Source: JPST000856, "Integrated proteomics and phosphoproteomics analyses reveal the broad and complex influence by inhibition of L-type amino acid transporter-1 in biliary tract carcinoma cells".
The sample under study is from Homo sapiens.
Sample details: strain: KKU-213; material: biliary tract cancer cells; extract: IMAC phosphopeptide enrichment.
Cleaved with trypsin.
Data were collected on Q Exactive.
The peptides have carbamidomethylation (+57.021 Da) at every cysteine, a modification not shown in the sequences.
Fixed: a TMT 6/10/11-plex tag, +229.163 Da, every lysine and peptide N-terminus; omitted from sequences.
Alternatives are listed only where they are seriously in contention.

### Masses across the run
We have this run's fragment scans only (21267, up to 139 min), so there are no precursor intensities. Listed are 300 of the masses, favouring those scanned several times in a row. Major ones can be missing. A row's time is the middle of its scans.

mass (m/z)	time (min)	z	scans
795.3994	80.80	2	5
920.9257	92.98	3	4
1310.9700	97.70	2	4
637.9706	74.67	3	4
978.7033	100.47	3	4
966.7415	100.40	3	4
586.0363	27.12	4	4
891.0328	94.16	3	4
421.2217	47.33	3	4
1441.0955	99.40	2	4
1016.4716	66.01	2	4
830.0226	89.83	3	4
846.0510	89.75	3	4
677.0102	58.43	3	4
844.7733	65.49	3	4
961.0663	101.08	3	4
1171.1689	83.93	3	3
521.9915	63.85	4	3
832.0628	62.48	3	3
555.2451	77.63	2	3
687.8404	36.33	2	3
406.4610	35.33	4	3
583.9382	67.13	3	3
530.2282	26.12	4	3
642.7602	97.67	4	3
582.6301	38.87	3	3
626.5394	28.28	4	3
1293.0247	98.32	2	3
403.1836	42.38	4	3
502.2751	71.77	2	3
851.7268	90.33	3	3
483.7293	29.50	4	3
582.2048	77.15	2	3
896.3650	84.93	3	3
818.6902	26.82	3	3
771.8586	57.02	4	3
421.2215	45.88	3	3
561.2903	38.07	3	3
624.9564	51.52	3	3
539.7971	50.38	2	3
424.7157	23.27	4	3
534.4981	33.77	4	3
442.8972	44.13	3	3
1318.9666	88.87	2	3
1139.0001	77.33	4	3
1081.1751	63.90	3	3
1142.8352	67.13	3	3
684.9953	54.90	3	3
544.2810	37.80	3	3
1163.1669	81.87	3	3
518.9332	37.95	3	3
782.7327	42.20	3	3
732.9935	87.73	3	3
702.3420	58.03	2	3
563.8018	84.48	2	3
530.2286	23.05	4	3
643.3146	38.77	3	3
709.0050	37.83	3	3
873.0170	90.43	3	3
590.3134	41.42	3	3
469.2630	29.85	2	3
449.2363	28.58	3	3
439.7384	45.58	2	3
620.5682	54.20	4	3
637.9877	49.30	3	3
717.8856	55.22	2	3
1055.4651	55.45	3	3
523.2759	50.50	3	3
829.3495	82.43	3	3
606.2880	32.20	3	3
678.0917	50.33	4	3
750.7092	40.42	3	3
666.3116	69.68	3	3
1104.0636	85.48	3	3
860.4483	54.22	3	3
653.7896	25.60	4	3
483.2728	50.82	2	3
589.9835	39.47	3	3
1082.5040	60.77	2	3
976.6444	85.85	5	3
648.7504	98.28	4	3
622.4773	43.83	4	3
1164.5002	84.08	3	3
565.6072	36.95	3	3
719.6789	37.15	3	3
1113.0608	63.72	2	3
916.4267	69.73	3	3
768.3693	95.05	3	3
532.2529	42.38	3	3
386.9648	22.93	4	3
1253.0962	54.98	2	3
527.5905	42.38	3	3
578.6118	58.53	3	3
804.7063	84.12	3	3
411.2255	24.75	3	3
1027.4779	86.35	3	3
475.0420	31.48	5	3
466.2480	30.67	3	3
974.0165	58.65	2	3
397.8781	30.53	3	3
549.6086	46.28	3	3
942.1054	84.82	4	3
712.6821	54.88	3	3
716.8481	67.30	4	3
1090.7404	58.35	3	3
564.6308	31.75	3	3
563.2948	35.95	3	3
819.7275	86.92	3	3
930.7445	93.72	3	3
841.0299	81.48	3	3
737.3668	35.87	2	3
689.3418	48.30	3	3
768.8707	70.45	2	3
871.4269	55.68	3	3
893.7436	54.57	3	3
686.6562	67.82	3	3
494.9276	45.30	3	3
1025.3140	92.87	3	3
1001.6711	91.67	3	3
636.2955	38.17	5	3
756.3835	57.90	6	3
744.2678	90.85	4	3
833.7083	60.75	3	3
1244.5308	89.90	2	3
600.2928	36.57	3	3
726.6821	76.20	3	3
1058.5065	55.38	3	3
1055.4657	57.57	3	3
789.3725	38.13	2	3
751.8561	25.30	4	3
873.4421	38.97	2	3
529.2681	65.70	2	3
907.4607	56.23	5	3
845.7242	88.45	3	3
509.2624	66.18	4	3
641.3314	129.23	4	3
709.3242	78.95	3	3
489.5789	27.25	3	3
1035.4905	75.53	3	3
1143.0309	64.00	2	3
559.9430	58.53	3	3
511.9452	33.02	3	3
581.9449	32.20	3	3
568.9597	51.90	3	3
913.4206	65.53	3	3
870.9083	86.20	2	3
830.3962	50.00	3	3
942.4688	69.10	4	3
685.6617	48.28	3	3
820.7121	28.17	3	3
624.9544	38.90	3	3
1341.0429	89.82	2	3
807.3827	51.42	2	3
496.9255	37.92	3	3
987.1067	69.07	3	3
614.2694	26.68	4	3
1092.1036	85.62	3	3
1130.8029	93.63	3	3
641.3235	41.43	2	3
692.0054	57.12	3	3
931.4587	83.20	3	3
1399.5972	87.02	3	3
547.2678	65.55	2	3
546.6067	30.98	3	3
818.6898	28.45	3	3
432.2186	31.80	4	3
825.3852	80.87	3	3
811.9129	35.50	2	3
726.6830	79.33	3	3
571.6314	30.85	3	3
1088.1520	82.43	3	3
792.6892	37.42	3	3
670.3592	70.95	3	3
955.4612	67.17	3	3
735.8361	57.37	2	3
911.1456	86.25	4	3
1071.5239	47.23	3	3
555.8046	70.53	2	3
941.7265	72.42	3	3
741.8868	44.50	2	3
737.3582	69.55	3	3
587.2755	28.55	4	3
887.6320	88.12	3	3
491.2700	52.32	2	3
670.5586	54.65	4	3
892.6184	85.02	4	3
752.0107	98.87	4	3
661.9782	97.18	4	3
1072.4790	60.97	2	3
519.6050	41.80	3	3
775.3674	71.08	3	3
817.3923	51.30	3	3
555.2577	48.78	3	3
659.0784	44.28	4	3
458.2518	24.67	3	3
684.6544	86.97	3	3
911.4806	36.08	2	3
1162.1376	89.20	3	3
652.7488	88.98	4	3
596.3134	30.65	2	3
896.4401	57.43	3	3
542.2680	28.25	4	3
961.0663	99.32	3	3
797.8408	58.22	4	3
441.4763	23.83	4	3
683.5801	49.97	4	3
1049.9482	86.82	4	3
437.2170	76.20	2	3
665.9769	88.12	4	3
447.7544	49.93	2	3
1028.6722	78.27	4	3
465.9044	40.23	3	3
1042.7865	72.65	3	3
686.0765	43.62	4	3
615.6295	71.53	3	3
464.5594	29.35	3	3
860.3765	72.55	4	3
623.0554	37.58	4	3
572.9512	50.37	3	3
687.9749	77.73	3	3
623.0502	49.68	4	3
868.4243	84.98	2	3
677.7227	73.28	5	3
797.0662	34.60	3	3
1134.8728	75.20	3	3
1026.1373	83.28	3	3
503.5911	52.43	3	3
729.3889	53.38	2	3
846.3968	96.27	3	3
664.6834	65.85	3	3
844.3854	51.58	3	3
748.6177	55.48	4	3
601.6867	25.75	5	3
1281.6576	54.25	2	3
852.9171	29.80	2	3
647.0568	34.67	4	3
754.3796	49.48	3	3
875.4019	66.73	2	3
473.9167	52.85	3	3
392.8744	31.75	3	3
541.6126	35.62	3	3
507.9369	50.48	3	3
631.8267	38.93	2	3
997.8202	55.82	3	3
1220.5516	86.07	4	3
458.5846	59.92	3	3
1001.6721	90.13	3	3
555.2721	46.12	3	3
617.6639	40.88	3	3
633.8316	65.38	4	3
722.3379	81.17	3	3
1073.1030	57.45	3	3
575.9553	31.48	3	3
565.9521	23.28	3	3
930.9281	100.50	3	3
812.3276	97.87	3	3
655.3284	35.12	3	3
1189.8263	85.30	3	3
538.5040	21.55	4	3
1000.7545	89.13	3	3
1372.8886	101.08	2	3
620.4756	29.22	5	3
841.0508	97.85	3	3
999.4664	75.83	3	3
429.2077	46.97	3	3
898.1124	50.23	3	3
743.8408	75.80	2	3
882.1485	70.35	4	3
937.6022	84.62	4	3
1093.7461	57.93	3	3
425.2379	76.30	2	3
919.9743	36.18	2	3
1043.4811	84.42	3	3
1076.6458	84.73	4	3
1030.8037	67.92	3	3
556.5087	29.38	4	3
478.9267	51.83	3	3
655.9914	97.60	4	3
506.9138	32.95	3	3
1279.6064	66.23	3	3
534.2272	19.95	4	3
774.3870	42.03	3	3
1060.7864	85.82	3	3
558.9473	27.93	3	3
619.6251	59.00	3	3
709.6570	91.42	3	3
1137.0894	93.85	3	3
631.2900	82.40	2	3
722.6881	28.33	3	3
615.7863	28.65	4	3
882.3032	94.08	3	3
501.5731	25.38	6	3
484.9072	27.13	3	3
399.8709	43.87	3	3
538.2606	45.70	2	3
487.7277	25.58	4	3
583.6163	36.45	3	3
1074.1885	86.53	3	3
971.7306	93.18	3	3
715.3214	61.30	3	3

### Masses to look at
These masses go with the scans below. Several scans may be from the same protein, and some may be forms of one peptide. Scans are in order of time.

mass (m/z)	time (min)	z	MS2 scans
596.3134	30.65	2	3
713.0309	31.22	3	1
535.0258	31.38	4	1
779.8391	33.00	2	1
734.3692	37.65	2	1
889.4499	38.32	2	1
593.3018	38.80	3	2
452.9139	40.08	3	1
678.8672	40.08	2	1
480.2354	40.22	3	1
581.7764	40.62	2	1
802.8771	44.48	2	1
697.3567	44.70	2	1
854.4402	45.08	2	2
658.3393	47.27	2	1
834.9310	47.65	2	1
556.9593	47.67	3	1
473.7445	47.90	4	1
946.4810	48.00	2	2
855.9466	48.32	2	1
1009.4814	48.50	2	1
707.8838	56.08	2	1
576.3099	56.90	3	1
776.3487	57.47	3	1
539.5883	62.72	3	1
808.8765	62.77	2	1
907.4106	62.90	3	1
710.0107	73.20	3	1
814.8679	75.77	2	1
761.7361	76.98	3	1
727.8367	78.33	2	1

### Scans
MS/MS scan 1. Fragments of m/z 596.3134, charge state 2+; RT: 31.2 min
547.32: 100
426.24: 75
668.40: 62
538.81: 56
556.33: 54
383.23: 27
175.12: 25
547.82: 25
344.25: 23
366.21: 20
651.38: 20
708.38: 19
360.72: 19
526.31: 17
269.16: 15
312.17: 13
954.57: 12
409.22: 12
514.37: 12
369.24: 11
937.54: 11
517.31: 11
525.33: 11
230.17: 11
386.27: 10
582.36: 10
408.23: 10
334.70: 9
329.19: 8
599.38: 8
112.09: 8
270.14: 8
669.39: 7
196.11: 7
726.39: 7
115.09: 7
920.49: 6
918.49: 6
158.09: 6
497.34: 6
Sequences that fit:
1. RGVGS(ph)PPGR, very high, 99%
Interpreted peaks: 112.09 [immonium R-NH3], 158.09 [y1-NH3], 175.12 [y1], 230.17 [intact tag], 312.17 [y3-NH3], 329.19 [y3], 334.70 [b5-H3PO4++], 383.23 [b6-H3PO4++], 386.27 [b1], 408.23 [y4-H2O], 409.22 [y4-NH3], 426.24 [y4], 514.37 [a3], 525.33 [b3-NH3], 547.32 [prec-H3PO4++], 582.36 [b4-NH3], 599.38 [b4], 668.40 [b5-H3PO4], 708.38 [y8-H3PO4]

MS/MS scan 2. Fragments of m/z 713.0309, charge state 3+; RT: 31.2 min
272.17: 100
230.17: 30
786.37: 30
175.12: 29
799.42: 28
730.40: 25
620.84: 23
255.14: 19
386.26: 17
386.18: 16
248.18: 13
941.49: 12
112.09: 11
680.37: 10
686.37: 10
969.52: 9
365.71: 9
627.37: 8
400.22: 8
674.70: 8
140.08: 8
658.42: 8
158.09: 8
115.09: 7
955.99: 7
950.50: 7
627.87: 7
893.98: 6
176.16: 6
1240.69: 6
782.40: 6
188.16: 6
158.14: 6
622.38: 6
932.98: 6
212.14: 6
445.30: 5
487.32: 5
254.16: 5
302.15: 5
Sequences that fit:
1. TRQDS(ph)PKPSGSGEPR, high, 90%
Interpreted peaks: 112.09 [immonium R-NH3], 158.09 [y1-NH3], 175.12 [y1], 230.17 [intact tag], 254.16 [y2-H2O], 255.14 [y2-NH3], 272.17 [y2], 365.71 [b4++], 400.22 [b5-H3PO4++], 487.32 [b2], 620.84 [y10++], 627.37 [b7-H3PO4++], 680.37 [prec-H3PO4+++], 730.40 [b4], 786.37 [y8], 799.42 [b5-H3PO4], 1240.69 [y10]

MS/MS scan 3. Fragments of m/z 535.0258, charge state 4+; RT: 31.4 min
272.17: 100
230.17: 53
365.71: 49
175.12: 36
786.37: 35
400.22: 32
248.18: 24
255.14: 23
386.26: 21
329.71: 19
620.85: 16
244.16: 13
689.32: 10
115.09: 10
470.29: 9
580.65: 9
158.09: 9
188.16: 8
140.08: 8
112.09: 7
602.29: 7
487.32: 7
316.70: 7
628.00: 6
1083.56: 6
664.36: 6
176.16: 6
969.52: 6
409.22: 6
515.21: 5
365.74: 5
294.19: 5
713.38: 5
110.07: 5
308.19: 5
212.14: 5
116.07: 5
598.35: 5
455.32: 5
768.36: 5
Same neutral mass as scan 2, in a different charge state and at about the same time. Shared peaks include that scan's b2, b4++, y1, y2, y8 and y10++.
Sequences that fit:
1. TRQDS(ph)PKPSGSGEPR, very high, 99%
Interpreted peaks: 112.09 [immonium R-NH3], 158.09 [y1-NH3], 175.12 [y1], 230.17 [intact tag], 244.16 [b2++], 255.14 [y2-NH3], 272.17 [y2], 308.19 [b3++], 365.71 [b4++], 400.22 [b5-H3PO4++], 455.32 [internal PK], 470.29 [b2-NH3], 487.32 [b2], 515.21 [internal PSGSGE], 598.35 [b3-NH3], 602.29 [y6], 620.85 [y10++], 689.32 [y7], 713.38 [b4-NH3], 768.36 [y8-H2O], 786.37 [y8]

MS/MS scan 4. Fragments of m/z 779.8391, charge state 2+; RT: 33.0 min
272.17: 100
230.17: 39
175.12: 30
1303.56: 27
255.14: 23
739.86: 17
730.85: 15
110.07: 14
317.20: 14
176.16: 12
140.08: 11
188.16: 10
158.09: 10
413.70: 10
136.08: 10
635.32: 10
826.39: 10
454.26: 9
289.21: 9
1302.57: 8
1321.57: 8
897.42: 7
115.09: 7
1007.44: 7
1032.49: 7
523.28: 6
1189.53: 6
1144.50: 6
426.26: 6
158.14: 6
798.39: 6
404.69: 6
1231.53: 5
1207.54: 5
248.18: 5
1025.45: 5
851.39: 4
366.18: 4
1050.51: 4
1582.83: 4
Sequences that fit:
1. SHS(ph)SSEAYEPR, moderate, 65%
2. SHSS(ph)SEAYEPR, very low, 35%
The fragments leave the site open.
Interpreted peaks for the first candidate: 110.07 [immonium H], 136.08 [immonium Y], 158.09 [y1-NH3], 175.12 [y1], 230.17 [intact tag], 255.14 [y2-NH3], 272.17 [y2], 289.21 [a1], 317.20 [b1], 413.70 [b6-H3PO4++], 426.26 [a2], 454.26 [b2], 523.28 [b3-H3PO4], 635.32 [y5], 730.85 [prec-H3PO4++], 826.39 [b6-H3PO4], 851.39 [y7], 897.42 [b7-H3PO4], 1007.44 [y9-H3PO4], 1144.50 [y10-H3PO4], 1189.53 [b9-H3PO4]

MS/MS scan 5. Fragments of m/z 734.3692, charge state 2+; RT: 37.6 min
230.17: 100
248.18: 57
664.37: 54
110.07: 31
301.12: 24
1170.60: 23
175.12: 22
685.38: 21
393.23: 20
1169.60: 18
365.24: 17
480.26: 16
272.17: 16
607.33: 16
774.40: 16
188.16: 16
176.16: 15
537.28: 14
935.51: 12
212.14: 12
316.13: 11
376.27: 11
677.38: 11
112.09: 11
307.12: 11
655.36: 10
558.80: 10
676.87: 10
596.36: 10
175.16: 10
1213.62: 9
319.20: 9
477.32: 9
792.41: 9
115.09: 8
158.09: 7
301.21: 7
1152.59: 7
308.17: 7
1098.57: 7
Sequences that fit:
1. YSGPAS(ph)PARPR, very high, 99%
Interpreted peaks: 112.09 [immonium R-NH3], 158.09 [y1-NH3], 175.12 [y1], 230.17 [intact tag], 272.17 [y2], 365.24 [a1], 393.23 [b1], 480.26 [b2], 537.28 [b3], 596.36 [y5], 685.38 [prec-H3PO4++], 774.40 [b6-H3PO4]

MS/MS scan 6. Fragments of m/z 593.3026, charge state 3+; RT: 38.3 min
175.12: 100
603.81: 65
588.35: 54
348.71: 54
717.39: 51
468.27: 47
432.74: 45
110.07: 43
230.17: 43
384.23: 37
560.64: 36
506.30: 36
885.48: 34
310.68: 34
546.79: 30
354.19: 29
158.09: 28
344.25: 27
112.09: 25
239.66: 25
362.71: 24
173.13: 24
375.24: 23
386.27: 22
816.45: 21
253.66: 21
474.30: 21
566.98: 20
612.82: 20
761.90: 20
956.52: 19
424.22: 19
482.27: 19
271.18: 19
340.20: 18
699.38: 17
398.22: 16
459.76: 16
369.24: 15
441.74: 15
Sequences that fit:
1. RHNSAS(ph)VENVSLR, very high, 99%
Interpreted peaks: 110.07 [immonium H], 112.09 [immonium R-NH3], 158.09 [y1-NH3], 175.12 [y1], 230.17 [intact tag], 253.66 [b2-NH3++], 271.18 [y2-NH3], 310.68 [b3-NH3++], 354.19 [b4-NH3++], 362.71 [b4++], 375.24 [y3], 386.27 [b1], 398.22 [b5++], 432.74 [b6-H3PO4++], 474.30 [y4], 482.27 [b7-H3PO4++], 506.30 [b2-NH3], 546.79 [b8-H3PO4++], 560.64 [prec-H3PO4+++], 588.35 [y5], 603.81 [b9-H3PO4++], 699.38 [y6-H2O], 717.39 [y6], 816.45 [y7], 885.48 [y8-H3PO4], 956.52 [y9-H3PO4]

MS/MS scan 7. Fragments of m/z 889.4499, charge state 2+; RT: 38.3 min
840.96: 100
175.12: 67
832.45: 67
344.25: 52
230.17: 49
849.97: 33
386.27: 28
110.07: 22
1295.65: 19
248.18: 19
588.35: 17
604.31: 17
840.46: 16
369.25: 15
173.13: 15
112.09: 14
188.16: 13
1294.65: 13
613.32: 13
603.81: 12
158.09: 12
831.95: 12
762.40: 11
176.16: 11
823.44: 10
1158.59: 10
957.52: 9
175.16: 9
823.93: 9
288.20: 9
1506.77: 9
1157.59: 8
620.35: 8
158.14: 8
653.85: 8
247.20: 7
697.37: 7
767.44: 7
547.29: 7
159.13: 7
Same neutral mass as scan 6, at another charge and at about the same time. Shared peaks include scan 6's b1, y1 and y5.
Sequences that fit:
1. RHNSAS(ph)VENVSLR, low, 50%
2. RHNS(ph)ASVENVSLR, low, 45%
The fragments leave the site open.
Interpreted peaks for the first candidate: 110.07 [immonium H], 112.09 [immonium R-NH3], 158.09 [y1-NH3], 175.12 [y1], 230.17 [intact tag], 288.20 [y2], 386.27 [b1], 588.35 [y5], 603.81 [b9-H3PO4++], 604.31 [b9-H3PO4++ isotope], 620.35 [b3-NH3], 840.46 [prec-H3PO4++], 1157.59 [y11-H3PO4], 1158.59 [y11-H3PO4 isotope], 1294.65 [y12-H3PO4], 1295.65 [y12-H3PO4 isotope]

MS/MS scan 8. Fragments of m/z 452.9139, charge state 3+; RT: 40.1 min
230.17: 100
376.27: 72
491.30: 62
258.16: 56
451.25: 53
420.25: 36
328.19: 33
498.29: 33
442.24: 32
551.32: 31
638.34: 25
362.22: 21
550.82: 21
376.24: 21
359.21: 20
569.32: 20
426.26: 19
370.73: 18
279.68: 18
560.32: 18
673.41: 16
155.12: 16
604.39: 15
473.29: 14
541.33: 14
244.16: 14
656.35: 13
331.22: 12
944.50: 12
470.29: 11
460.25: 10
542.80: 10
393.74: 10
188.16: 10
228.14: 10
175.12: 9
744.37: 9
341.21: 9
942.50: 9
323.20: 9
Sequences that fit:
1. ERAS(ph)LDK, very high, 99%
Interpreted peaks: 228.14 [internal RA], 230.17 [intact tag], 258.16 [b2++], 328.19 [b4-H3PO4++], 331.22 [a1], 359.21 [b1], 376.27 [y1], 420.25 [prec-H3PO4+++], 442.24 [b6-H3PO4++], 473.29 [y2-H2O], 491.30 [y2], 498.29 [b2-NH3], 569.32 [b3-NH3], 604.39 [y3], 673.41 [y4-H3PO4]

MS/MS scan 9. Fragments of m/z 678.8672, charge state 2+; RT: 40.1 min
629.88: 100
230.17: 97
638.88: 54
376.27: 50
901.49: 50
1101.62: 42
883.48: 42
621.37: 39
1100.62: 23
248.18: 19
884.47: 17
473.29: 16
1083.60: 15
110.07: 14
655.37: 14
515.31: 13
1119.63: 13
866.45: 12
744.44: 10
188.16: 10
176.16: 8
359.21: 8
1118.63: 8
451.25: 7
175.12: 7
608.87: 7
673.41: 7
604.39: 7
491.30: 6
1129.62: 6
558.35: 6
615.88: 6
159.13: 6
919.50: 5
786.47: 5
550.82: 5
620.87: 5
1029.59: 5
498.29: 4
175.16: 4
The same neutral mass as scan 8, in a different charge state and at about the same time. Recurring here: scan 8's b1, y1, y2 and y3.
Sequences that fit:
1. ERAS(ph)LDK, very high, 99%
Interpreted peaks: 230.17 [intact tag], 359.21 [b1], 376.27 [y1], 473.29 [y2-H2O], 491.30 [y2], 498.29 [b2-NH3], 515.31 [b2], 558.35 [a3], 604.39 [y3], 629.88 [prec-H3PO4++], 655.37 [b4-H3PO4], 673.41 [y4-H3PO4], 744.44 [y5-H3PO4], 883.48 [b6-H3PO4]

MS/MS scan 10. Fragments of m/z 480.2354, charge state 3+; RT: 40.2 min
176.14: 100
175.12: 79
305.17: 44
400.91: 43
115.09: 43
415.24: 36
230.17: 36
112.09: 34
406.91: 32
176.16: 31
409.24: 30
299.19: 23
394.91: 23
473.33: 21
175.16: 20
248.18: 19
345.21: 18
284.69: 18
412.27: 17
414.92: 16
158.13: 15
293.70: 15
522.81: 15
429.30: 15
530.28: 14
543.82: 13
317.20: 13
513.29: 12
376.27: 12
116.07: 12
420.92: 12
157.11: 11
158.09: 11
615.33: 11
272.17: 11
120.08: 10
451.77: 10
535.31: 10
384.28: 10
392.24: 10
Sequences that fit: no peptide assigned

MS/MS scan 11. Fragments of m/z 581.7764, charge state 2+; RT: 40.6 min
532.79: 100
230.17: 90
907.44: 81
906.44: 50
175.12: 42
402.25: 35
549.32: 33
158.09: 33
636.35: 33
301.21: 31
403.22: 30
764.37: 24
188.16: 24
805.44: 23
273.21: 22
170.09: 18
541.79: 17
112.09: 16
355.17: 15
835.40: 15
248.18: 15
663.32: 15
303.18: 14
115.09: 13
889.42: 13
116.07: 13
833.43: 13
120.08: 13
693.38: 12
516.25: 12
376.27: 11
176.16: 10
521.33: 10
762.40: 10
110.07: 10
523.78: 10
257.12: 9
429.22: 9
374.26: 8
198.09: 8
Sequences that fit:
1. ATFSGS(ph)AGR, very high, 99%
Interpreted peaks: 112.09 [immonium R-NH3], 120.08 [immonium F], 158.09 [y1-NH3], 175.12 [y1], 230.17 [intact tag], 273.21 [a1], 301.21 [b1], 303.18 [y3], 374.26 [a2], 402.25 [b2], 429.22 [y5-H3PO4], 516.25 [y6-H3PO4], 521.33 [a3], 532.79 [prec-H3PO4++], 549.32 [b3], 636.35 [b4], 663.32 [y7-H3PO4], 693.38 [b5], 762.40 [b6-H3PO4], 764.37 [y8-H3PO4], 833.43 [b7-H3PO4]

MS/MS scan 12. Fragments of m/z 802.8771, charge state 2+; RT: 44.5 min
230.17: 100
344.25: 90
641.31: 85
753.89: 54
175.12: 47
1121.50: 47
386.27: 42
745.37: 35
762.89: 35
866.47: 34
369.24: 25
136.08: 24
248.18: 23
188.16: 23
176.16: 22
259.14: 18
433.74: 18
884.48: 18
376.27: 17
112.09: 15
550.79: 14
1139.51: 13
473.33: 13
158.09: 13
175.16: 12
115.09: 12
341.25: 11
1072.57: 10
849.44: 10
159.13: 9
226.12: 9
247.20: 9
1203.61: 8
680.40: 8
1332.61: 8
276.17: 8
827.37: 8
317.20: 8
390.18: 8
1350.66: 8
Sequences that fit:
1. RPQS(ph)ADAYMTR, very high, 99%
Interpreted peaks: 112.09 [immonium R-NH3], 136.08 [immonium Y], 158.09 [y1-NH3], 175.12 [y1], 226.12 [internal PQ], 230.17 [intact tag], 259.14 [y2-NH3], 276.17 [y2], 386.27 [b1], 390.18 [y3-NH3], 433.74 [b6-H3PO4++], 550.79 [b8-H3PO4++], 641.31 [y5], 680.40 [b4-H3PO4], 753.89 [prec-H3PO4++], 827.37 [y7], 866.47 [b6-H3PO4], 1121.50 [y10-H3PO4]

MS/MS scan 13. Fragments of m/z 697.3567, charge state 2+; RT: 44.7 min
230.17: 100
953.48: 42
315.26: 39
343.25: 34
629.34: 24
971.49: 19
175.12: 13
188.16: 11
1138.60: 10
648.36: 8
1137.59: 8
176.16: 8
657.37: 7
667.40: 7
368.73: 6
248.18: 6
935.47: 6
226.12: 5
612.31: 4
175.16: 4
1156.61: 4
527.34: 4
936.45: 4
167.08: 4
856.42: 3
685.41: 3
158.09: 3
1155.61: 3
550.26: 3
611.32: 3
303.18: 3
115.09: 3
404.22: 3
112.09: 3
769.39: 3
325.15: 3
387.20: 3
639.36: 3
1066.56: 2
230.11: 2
Sequences that fit:
1. IPSAS(ph)PQTQR, very high, 99%
Interpreted peaks: 112.09 [immonium R-NH3], 158.09 [y1-NH3], 175.12 [y1], 226.12 [internal PQ], 230.11 [internal QT], 230.17 [intact tag], 303.18 [y2], 315.26 [a1], 343.25 [b1], 387.20 [y3-NH3], 404.22 [y3], 527.34 [b3], 611.32 [y5-H2O], 612.31 [y5-NH3], 629.34 [y5], 648.36 [prec-H3PO4++], 667.40 [b5-H3PO4], 769.39 [y7-H3PO4], 856.42 [y8-H3PO4], 953.48 [y9-H3PO4]

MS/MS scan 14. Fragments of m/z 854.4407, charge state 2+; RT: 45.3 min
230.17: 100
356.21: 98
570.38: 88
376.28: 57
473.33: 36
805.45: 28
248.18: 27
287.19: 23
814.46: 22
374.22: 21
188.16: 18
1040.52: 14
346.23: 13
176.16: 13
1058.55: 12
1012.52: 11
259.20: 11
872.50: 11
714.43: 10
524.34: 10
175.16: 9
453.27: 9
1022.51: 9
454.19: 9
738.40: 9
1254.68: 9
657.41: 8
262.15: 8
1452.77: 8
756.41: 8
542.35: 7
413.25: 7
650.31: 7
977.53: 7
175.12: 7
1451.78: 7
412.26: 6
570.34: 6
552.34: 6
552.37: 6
Sequences that fit:
1. GS(ph)PVGEGTGSPPK, very high, 99%
Interpreted peaks: 230.17 [intact tag], 259.20 [a1], 287.19 [b1], 356.21 [b2-H3PO4], 376.28 [y1], 453.27 [b3-H3PO4], 454.19 [b2], 473.33 [y2], 552.34 [b4-H3PO4], 552.37 [y3-H2O], 570.38 [y3], 650.31 [b4], 657.41 [y4], 714.43 [y5], 738.40 [b6-H3PO4], 805.45 [prec-H3PO4++], 872.50 [y7], 1040.52 [b10-H3PO4], 1254.68 [y11]

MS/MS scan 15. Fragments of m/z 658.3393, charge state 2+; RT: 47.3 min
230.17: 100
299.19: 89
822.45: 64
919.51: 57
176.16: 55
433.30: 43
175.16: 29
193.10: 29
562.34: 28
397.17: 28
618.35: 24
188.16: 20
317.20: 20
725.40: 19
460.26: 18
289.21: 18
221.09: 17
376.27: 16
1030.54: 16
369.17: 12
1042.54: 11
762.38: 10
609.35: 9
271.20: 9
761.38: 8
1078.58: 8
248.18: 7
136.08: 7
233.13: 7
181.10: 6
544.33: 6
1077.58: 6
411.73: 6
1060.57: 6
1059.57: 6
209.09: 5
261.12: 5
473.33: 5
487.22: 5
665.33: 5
Sequences that fit:
1. S(ph)PPYEGK, very high, 99%
Interpreted peaks: 136.08 [immonium Y], 230.17 [intact tag], 369.17 [a1], 376.27 [y1], 397.17 [b1], 411.73 [y5++], 433.30 [y2], 460.26 [y6++], 487.22 [internal PPYE], 544.33 [y3-H2O], 562.34 [y3], 609.35 [prec-H3PO4++], 725.40 [y4], 822.45 [y5], 919.51 [y6]

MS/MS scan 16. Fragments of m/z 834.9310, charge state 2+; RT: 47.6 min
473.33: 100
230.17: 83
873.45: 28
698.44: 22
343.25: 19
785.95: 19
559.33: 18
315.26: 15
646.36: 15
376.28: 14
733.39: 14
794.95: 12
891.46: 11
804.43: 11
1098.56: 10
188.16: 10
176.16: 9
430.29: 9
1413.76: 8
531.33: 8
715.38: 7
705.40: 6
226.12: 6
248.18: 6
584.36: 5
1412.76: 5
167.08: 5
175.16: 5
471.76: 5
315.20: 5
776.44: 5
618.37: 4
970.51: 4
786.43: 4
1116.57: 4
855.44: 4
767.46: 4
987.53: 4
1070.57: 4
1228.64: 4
Sequences that fit:
1. LSESSAS(ph)PQPK, very high, 99%
Interpreted peaks: 226.12 [internal PQ], 230.17 [intact tag], 315.26 [a1], 343.25 [b1], 376.28 [y1], 430.29 [b2], 473.33 [y2], 531.33 [a3], 559.33 [b3], 584.36 [y3-NH3], 618.37 [a4], 646.36 [b4], 698.44 [y4], 705.40 [a5], 715.38 [b5-H2O], 733.39 [b5], 767.46 [y5-H3PO4], 776.44 [a6], 785.95 [prec-H3PO4++], 804.43 [b6], 873.45 [b7-H3PO4], 970.51 [b8-H3PO4], 1098.56 [b9-H3PO4], 1228.64 [y10-H3PO4]

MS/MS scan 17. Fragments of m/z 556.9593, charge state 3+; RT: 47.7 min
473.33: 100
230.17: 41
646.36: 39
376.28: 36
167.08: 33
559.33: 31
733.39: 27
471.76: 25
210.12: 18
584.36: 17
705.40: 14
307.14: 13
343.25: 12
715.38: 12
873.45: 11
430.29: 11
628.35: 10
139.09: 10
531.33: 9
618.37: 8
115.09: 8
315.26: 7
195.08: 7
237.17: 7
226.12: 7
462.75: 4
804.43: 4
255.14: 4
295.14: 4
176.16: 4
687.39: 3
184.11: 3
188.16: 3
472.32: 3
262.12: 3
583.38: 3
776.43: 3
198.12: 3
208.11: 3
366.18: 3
The same neutral mass as scan 16, in a different charge state and at about the same time. Recurring here: that scan's b1, b2, b3, b4, b5, b6, y1 and y2.
Sequences that fit:
1. LSESSAS(ph)PQPK, very high, 99%
Interpreted peaks: 198.12 [internal PQ-CO], 226.12 [internal PQ], 230.17 [intact tag], 237.17 [y2++], 315.26 [a1], 343.25 [b1], 376.28 [y1], 430.29 [b2], 473.33 [y2], 531.33 [a3], 559.33 [b3], 583.38 [y3-H2O], 584.36 [y3-NH3], 618.37 [a4], 628.35 [b4-H2O], 646.36 [b4], 705.40 [a5], 715.38 [b5-H2O], 733.39 [b5], 776.43 [a6], 804.43 [b6], 873.45 [b7-H3PO4]

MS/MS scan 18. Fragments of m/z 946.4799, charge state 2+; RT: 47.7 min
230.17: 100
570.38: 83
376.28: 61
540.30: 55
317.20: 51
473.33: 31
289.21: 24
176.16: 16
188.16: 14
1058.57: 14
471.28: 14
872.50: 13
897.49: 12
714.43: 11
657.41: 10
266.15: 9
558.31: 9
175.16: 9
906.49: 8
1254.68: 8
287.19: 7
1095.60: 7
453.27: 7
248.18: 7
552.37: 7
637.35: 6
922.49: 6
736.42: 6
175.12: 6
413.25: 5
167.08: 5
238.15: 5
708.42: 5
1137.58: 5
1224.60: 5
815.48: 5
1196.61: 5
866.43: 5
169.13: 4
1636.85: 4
Compared with scan 14, this peptide measures about 184.08 Da heavier. The peaks in common include scan 14's y1, y2, y3, y4, y5, y7 and y11. Moved by the same mass: scan 14's b1 to 471.28 (b3 here).
Sequences that fit:
1. SPGS(ph)PVGEGTGSPPK, very high, 99%
Interpreted peaks: 230.17 [intact tag], 289.21 [a1], 317.20 [b1], 376.28 [y1], 453.27 [b3-H2O], 471.28 [b3], 473.33 [y2], 540.30 [b4-H3PO4], 552.37 [y3-H2O], 570.38 [y3], 637.35 [b5-H3PO4], 657.41 [y4], 714.43 [y5], 736.42 [b6-H3PO4], 815.48 [y6], 872.50 [y7], 897.49 [prec-H3PO4++], 922.49 [b8-H3PO4], 1058.57 [y9], 1137.58 [b11-H3PO4], 1224.60 [b12-H3PO4], 1254.68 [y11]

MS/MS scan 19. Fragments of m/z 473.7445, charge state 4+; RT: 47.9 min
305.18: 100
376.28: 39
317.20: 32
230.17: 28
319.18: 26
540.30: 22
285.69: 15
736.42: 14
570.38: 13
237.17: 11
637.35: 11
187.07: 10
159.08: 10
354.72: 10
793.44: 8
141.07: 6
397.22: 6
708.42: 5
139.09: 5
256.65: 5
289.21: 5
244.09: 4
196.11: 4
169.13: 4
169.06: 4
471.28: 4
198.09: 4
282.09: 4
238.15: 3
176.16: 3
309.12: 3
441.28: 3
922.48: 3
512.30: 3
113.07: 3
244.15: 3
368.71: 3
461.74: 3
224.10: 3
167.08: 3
Same neutral mass as scan 18, at another charge and at about the same time. The peaks in common include that scan's b1, b3, y1 and y3.
Sequences that fit:
1. SPGS(ph)PVGEGTGSPPK, very high, 99%
Interpreted peaks: 230.17 [intact tag], 237.17 [y2++], 244.09 [internal GEG], 285.69 [y3++], 289.21 [a1], 317.20 [b1], 376.28 [y1], 471.28 [b3], 540.30 [b4-H3PO4], 570.38 [y3], 637.35 [b5-H3PO4], 736.42 [b6-H3PO4], 793.44 [b7-H3PO4], 922.48 [b8-H3PO4]

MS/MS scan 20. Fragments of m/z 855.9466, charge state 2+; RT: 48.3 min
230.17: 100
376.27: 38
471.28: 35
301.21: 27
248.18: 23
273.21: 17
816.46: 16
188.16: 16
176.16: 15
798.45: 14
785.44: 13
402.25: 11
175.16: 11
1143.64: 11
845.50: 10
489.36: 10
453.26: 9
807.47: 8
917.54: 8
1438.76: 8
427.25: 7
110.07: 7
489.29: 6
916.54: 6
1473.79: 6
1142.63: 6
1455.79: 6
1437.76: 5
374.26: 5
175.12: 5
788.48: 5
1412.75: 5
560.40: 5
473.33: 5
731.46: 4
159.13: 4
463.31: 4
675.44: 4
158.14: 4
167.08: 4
Sequences that fit:
1. ATS(ph)PEAGGGGGALK, very high, 99%
Interpreted peaks: 230.17 [intact tag], 273.21 [a1], 301.21 [b1], 374.26 [a2], 376.27 [y1], 402.25 [b2], 471.28 [b3-H3PO4], 489.36 [y2], 560.40 [y3], 731.46 [y6], 788.48 [y7], 845.50 [y8], 916.54 [y9], 1142.63 [y11]

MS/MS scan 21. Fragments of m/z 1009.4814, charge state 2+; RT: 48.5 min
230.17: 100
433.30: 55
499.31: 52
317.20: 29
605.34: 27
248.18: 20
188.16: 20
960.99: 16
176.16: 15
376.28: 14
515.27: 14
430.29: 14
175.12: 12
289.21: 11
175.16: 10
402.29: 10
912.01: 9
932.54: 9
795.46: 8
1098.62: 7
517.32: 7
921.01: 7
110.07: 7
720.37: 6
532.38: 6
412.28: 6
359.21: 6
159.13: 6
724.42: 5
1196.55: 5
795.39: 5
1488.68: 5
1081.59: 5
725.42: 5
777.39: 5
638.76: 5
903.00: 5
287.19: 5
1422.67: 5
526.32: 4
Sequences that fit:
1. SLS(ph)PGAASSSSGDGDGK, very high, 99%
Interpreted peaks: 230.17 [intact tag], 289.21 [a1], 317.20 [b1], 376.28 [y1], 402.29 [a2], 412.28 [b2-H2O], 430.29 [b2], 433.30 [y2], 499.31 [b3-H3PO4], 605.34 [y4], 720.37 [y5], 724.42 [b6-H3PO4], 777.39 [y6], 795.46 [b7-H3PO4], 1196.55 [y11]

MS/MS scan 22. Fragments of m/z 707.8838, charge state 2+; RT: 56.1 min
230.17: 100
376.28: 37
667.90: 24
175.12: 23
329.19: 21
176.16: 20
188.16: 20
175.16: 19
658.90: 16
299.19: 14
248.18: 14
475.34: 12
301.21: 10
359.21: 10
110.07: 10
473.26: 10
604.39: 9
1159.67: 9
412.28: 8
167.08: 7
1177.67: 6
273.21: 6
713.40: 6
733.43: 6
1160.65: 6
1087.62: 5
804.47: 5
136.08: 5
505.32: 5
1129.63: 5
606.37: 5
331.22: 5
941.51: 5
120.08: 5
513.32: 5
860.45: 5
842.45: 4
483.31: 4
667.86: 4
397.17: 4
Sequences that fit:
1. S(ph)LTAEEVK, very high, 99%
Interpreted peaks: 230.17 [intact tag], 376.28 [y1], 397.17 [b1], 412.28 [b2-H3PO4], 475.34 [y2], 513.32 [b3-H3PO4], 604.39 [y3], 658.90 [prec-H3PO4++], 713.40 [b5-H3PO4], 733.43 [y4], 804.47 [y5], 842.45 [b6-H3PO4], 941.51 [b7-H3PO4]

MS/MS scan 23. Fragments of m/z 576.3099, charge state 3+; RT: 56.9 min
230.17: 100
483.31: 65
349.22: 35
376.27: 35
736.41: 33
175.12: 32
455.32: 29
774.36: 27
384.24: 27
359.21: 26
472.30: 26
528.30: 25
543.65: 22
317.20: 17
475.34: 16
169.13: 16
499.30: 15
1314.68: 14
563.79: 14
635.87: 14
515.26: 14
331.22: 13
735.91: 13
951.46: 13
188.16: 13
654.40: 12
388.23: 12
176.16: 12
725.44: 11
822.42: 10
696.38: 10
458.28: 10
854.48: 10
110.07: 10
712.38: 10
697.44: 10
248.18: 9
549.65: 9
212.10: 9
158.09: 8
Sequences that fit:
1. ELLS(ph)AEENKR, very high, 99%
Interpreted peaks: 158.09 [y1-NH3], 175.12 [y1], 230.17 [intact tag], 331.22 [a1], 359.21 [b1], 388.23 [y4++], 472.30 [b2], 543.65 [prec-H3PO4+++], 635.87 [y9-H3PO4++], 654.40 [b4-H3PO4], 725.44 [b5-H3PO4], 854.48 [b6-H3PO4]

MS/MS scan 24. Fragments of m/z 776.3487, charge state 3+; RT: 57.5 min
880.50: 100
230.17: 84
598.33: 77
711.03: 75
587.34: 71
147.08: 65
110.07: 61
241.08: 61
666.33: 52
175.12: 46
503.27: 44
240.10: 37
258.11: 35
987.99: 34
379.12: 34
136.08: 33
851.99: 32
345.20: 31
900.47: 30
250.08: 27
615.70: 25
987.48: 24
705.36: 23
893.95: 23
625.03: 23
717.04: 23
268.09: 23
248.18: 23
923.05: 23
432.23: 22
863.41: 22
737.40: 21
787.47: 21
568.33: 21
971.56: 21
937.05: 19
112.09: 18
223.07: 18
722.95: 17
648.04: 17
Sequences that fit:
1. DSAYQS(ph)ITHYRPVSAS(ph)R, very low, 25%
2. DSAYQS(ph)ITHYRPVS(ph)ASR, very low, 20%
3. DSAYQSIT(ph)HYRPVSAS(ph)R, very low, 10%
4. DSAYQSITHY(ph)RPVSAS(ph)R, very low, 10%
The fragments leave the site open.
Interpreted peaks for the first candidate: 110.07 [immonium H], 112.09 [immonium R-NH3], 136.08 [immonium Y], 175.12 [y1], 230.17 [intact tag], 345.20 [b1], 432.23 [b2], 503.27 [b3], 598.33 [y6-H3PO4], 666.33 [b4], 863.41 [b6-H3PO4]

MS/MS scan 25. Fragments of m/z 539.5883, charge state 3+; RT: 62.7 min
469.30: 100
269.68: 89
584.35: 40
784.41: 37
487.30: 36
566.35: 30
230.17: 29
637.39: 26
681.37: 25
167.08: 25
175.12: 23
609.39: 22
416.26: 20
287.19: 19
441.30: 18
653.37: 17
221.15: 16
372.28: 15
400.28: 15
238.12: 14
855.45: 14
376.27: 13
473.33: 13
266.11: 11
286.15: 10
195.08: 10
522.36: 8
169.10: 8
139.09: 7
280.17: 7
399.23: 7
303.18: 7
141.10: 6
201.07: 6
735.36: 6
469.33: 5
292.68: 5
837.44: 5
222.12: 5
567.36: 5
Sequences that fit:
1. GLS(ph)PAMS(ph)PALQR, very high, 99%
Interpreted peaks: 141.10 [internal PA-CO], 169.10 [internal PA], 175.12 [y1], 230.17 [intact tag], 286.15 [y2-NH3], 287.19 [b1], 292.68 [y5++], 303.18 [y2], 372.28 [a2], 399.23 [y3-NH3], 400.28 [b2], 416.26 [y3], 469.30 [b3-H3PO4], 487.30 [y4], 566.35 [b4-H3PO4], 584.35 [y5], 637.39 [b5-H3PO4], 653.37 [y6-H3PO4], 735.36 [b5], 784.41 [y7-H3PO4], 855.45 [y8-H3PO4]

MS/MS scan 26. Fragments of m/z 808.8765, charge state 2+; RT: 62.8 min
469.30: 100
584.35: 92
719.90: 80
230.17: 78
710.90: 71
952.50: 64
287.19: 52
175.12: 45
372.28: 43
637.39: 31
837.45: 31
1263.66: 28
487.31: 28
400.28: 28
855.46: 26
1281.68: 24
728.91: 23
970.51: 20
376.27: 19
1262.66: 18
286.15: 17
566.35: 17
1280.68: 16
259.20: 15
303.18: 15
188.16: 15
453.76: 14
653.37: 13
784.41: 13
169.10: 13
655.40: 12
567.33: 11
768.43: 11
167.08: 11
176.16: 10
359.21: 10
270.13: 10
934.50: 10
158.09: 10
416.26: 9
Same neutral mass as scan 25, at another charge and at about the same time. Shared peaks include scan 25's b1, b2, y1, y2, y3 and y5.
Sequences that fit:
1. GLS(ph)PAMS(ph)PALQR, very high, 99%
Interpreted peaks: 158.09 [y1-NH3], 169.10 [internal PA], 175.12 [y1], 230.17 [intact tag], 259.20 [a1], 286.15 [y2-NH3], 287.19 [b1], 303.18 [y2], 372.28 [a2], 400.28 [b2], 416.26 [y3], 469.30 [b3-H3PO4], 566.35 [b4-H3PO4], 567.33 [y5-NH3], 584.35 [y5], 637.39 [b5-H3PO4], 653.37 [y6-H3PO4], 768.43 [b6-H3PO4], 784.41 [y7-H3PO4], 855.46 [y8-H3PO4], 952.50 [y9-H3PO4]

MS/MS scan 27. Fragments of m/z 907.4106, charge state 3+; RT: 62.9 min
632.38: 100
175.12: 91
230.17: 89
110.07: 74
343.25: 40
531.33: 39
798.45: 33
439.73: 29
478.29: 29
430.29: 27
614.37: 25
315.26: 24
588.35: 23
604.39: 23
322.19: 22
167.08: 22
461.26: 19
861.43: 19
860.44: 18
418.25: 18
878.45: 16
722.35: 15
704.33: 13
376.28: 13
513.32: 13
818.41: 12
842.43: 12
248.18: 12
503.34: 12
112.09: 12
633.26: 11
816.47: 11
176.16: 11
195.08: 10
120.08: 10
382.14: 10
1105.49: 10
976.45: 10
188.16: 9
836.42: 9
Sequences that fit:
1. LSTTPSPTS(ph)S(ph)LHEDGVEDFRR, very low, 25%
2. LSTTPSPT(ph)SS(ph)LHEDGVEDFRR, very low, 20%
3. LSTTPSPT(ph)S(ph)SLHEDGVEDFRR, very low, 20%
4. LSTTPS(ph)PTSS(ph)LHEDGVEDFRR, very low, 10%
The fragments leave the site open.
Interpreted peaks for the first candidate: 110.07 [immonium H], 112.09 [immonium R-NH3], 120.08 [immonium F], 175.12 [y1], 230.17 [intact tag], 315.26 [a1], 343.25 [b1], 382.14 [internal HED], 430.29 [b2], 439.73 [y7++], 461.26 [y3-NH3], 478.29 [y3], 503.34 [a3], 513.32 [b3-H2O], 531.33 [b3], 604.39 [a4], 614.37 [b4-H2O], 632.38 [b4], 798.45 [b6-H2O], 816.47 [b6], 860.44 [y7-H2O], 861.43 [y7-NH3], 878.45 [y7], 976.45 [y8-NH3], 1105.49 [y9-NH3]

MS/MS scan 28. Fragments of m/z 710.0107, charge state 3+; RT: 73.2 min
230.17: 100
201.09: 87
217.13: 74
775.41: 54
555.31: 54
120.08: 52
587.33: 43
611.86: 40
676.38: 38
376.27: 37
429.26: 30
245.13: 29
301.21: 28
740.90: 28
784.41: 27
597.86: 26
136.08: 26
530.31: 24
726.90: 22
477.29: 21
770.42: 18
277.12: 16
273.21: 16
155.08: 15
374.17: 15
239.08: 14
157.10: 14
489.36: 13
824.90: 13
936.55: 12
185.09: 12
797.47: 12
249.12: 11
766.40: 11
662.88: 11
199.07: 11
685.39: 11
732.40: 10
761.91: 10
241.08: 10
Sequences that fit:
1. AQTGPLRSS(ph)LEESPFEA, moderate, 70%
2. AQTGPLRS(ph)SLEESPFEA, very low, 30%
The fragments leave the site open.
Interpreted peaks for the first candidate: 120.08 [immonium F], 155.08 [internal GP], 157.10 [internal SP-CO], 185.09 [internal SP], 201.09 [y2-H2O], 217.13 [internal PF-CO], 230.17 [intact tag], 245.13 [internal PF], 249.12 [internal FE-CO], 273.21 [a1], 277.12 [internal FE], 301.21 [b1], 374.17 [internal PFE], 429.26 [b2], 477.29 [b7++], 530.31 [b3], 555.31 [b9-H3PO4++], 587.33 [b4], 611.86 [b10-H3PO4++], 676.38 [b11-H3PO4++], 740.90 [b12-H3PO4++], 784.41 [b13-H3PO4++], 797.47 [b6], 936.55 [b7-NH3]

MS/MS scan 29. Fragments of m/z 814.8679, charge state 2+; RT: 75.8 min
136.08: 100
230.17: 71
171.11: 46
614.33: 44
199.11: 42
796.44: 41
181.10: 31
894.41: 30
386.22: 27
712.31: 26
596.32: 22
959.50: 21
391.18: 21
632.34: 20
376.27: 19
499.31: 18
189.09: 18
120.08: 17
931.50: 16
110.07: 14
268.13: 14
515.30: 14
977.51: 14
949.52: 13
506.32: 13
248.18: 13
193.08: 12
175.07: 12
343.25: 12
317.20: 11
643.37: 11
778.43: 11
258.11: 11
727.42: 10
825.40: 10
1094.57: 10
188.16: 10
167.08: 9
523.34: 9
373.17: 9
Sequences that fit:
1. SS(ph)LDLSYYPTSS, moderate, 65%
Interpreted peaks: 136.08 [immonium Y], 175.07 [y2-H2O], 193.08 [y2], 230.17 [intact tag], 317.20 [b1], 373.17 [y4-H2O], 386.22 [b2-H3PO4], 391.18 [y4], 499.31 [b3-H3PO4], 614.33 [b4-H3PO4], 712.31 [b4], 727.42 [b5-H3PO4], 825.40 [b5], 894.41 [b6-H2O], 977.51 [b7-H3PO4]

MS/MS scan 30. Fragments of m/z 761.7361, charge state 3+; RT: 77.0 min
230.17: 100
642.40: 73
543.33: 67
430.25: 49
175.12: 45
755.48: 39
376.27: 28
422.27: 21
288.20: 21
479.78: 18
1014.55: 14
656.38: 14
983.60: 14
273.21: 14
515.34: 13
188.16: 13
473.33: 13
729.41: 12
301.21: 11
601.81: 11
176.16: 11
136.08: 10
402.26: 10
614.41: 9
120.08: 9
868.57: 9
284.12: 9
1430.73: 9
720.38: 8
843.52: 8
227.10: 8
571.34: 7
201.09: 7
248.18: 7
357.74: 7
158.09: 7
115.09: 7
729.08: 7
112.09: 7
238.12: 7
Sequences that fit:
1. AELVLIDEDDEKS(ph)LR, very high, 99%
Interpreted peaks: 112.09 [immonium R-NH3], 158.09 [y1-NH3], 175.12 [y1], 230.17 [intact tag], 273.21 [a1], 288.20 [y2], 301.21 [b1], 357.74 [y4-H3PO4++], 402.26 [a2], 422.27 [y5-H3PO4++], 430.25 [b2], 479.78 [y6-H3PO4++], 515.34 [a3], 543.33 [b3], 601.81 [y8-H3PO4++], 614.41 [a4], 642.40 [b4], 729.08 [prec-H3PO4+++], 729.41 [prec-H3PO4+++ isotope], 755.48 [b5], 843.52 [y5-H3PO4], 868.57 [b6], 983.60 [b7], 1430.73 [y10-H3PO4]

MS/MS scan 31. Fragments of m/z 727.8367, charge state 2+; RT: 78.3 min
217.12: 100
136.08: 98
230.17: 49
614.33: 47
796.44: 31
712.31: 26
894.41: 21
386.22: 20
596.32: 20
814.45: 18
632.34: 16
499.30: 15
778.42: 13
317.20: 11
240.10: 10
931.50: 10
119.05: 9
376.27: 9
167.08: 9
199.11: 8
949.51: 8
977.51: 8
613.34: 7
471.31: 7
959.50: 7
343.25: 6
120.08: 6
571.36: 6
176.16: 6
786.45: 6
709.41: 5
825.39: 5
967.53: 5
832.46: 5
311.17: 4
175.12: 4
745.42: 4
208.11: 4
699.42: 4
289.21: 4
Sequences that fit:
1. SS(ph)LDLSYYPT, very high, 98%
Interpreted peaks: 136.08 [immonium Y], 199.11 [y2-H2O], 217.12 [y2], 230.17 [intact tag], 289.21 [a1], 317.20 [b1], 386.22 [b2-H3PO4], 499.30 [b3-H3PO4], 614.33 [b4-H3PO4], 712.31 [b4], 814.45 [b6-H3PO4], 825.39 [b5], 894.41 [b6-H2O], 977.51 [b7-H3PO4]

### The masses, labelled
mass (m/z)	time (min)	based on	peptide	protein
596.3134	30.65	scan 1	RGVGS(ph)PPGR	NSD2
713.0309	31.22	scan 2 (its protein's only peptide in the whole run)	TRQDS(ph)PKPSGSGEPR	HIVEP3 (rests on one peptide)
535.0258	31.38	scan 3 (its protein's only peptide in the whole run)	TRQDS(ph)PKPSGSGEPR	HIVEP3 (rests on one peptide)
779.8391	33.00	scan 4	SHS(ph)SSEAYEPR (site uncertain)	AHNAK2
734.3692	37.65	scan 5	YSGPAS(ph)PARPR	ATAD2
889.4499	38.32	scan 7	RHNSAS(ph)VENVSLR (site uncertain)	IRS2
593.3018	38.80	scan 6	RHNSAS(ph)VENVSLR	IRS2
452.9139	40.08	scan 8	ERAS(ph)LDK	SLTM
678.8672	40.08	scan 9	ERAS(ph)LDK	SLTM
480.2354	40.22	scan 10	unlabelled	-
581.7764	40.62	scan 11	ATFSGS(ph)AGR	IRS2
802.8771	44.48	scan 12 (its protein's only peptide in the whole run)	RPQS(ph)ADAYMTR	WDR47 (rests on one peptide)
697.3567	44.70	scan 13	IPSAS(ph)PQTQR	MAP3K1
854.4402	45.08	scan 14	GS(ph)PVGEGTGSPPK	ADD1
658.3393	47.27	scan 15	S(ph)PPYEGK	AHDC1
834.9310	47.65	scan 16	LSESSAS(ph)PQPK	MSL3
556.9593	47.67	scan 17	LSESSAS(ph)PQPK	MSL3
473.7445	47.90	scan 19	SPGS(ph)PVGEGTGSPPK	ADD1
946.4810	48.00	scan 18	SPGS(ph)PVGEGTGSPPK	ADD1
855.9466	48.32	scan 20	ATS(ph)PEAGGGGGALK	MAP3K1
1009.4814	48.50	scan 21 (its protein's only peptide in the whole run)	SLS(ph)PGAASSSSGDGDGK	AEBP2 (rests on one peptide)
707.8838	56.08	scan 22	S(ph)LTAEEVK	ATAD2
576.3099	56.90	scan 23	ELLS(ph)AEENKR	SLTM
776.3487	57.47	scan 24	DSAYQS(ph)ITHYRPVSAS(ph)R (only a guess)	EMD, if the peptide is right
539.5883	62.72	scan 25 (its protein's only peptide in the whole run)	GLS(ph)PAMS(ph)PALQR	ESS2 (rests on one peptide)
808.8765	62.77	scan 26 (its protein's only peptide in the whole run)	GLS(ph)PAMS(ph)PALQR	ESS2 (rests on one peptide)
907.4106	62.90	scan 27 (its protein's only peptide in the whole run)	LSTTPSPTS(ph)S(ph)LHEDGVEDFRR (only a guess)	TOX4, if the peptide is right (rests on one peptide)
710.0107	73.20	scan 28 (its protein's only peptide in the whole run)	AQTGPLRSS(ph)LEESPFEA (site uncertain)	MDP1 (rests on one peptide)
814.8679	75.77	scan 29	SS(ph)LDLSYYPTSS (uncertain)	EMD, if the peptide is right
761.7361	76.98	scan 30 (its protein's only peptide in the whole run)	AELVLIDEDDEKS(ph)LR	PALM2AKAP2 (or a close relative) (rests on one peptide)
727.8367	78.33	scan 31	SS(ph)LDLSYYPT	EMD

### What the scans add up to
- Scans 5 and 22: 2 peptides of ATPase family AAA domain-containing protein 2 (ATAD2, Q6PL18). These scans cover residues 322-332 and 969-976 of its 1390 residues.
- Scans 6, 7 and 11: 2 peptides of Insulin receptor substrate 2 (IRS2, Q9Y4H2). These scans cover residues 603-611 and 1171-1183 of its 1338 residues.
- Scans 8, 9 and 23: 2 peptides of SAFB-like transcription modulator (SLTM, Q9NWH9). These scans cover residues 141-150 and 587-593 of its 1034 residues.
- Scans 13 and 20: 2 peptides of Mitogen-activated protein kinase kinase kinase 1 (MAP3K1, Q13233). These scans cover residues 19-32 and 1014-1023 of its 1512 residues.
- Scans 14, 18 and 19: 2 peptides of Alpha-adducin (ADD1, P35611). These scans cover residues 355-369 of its 737 residues.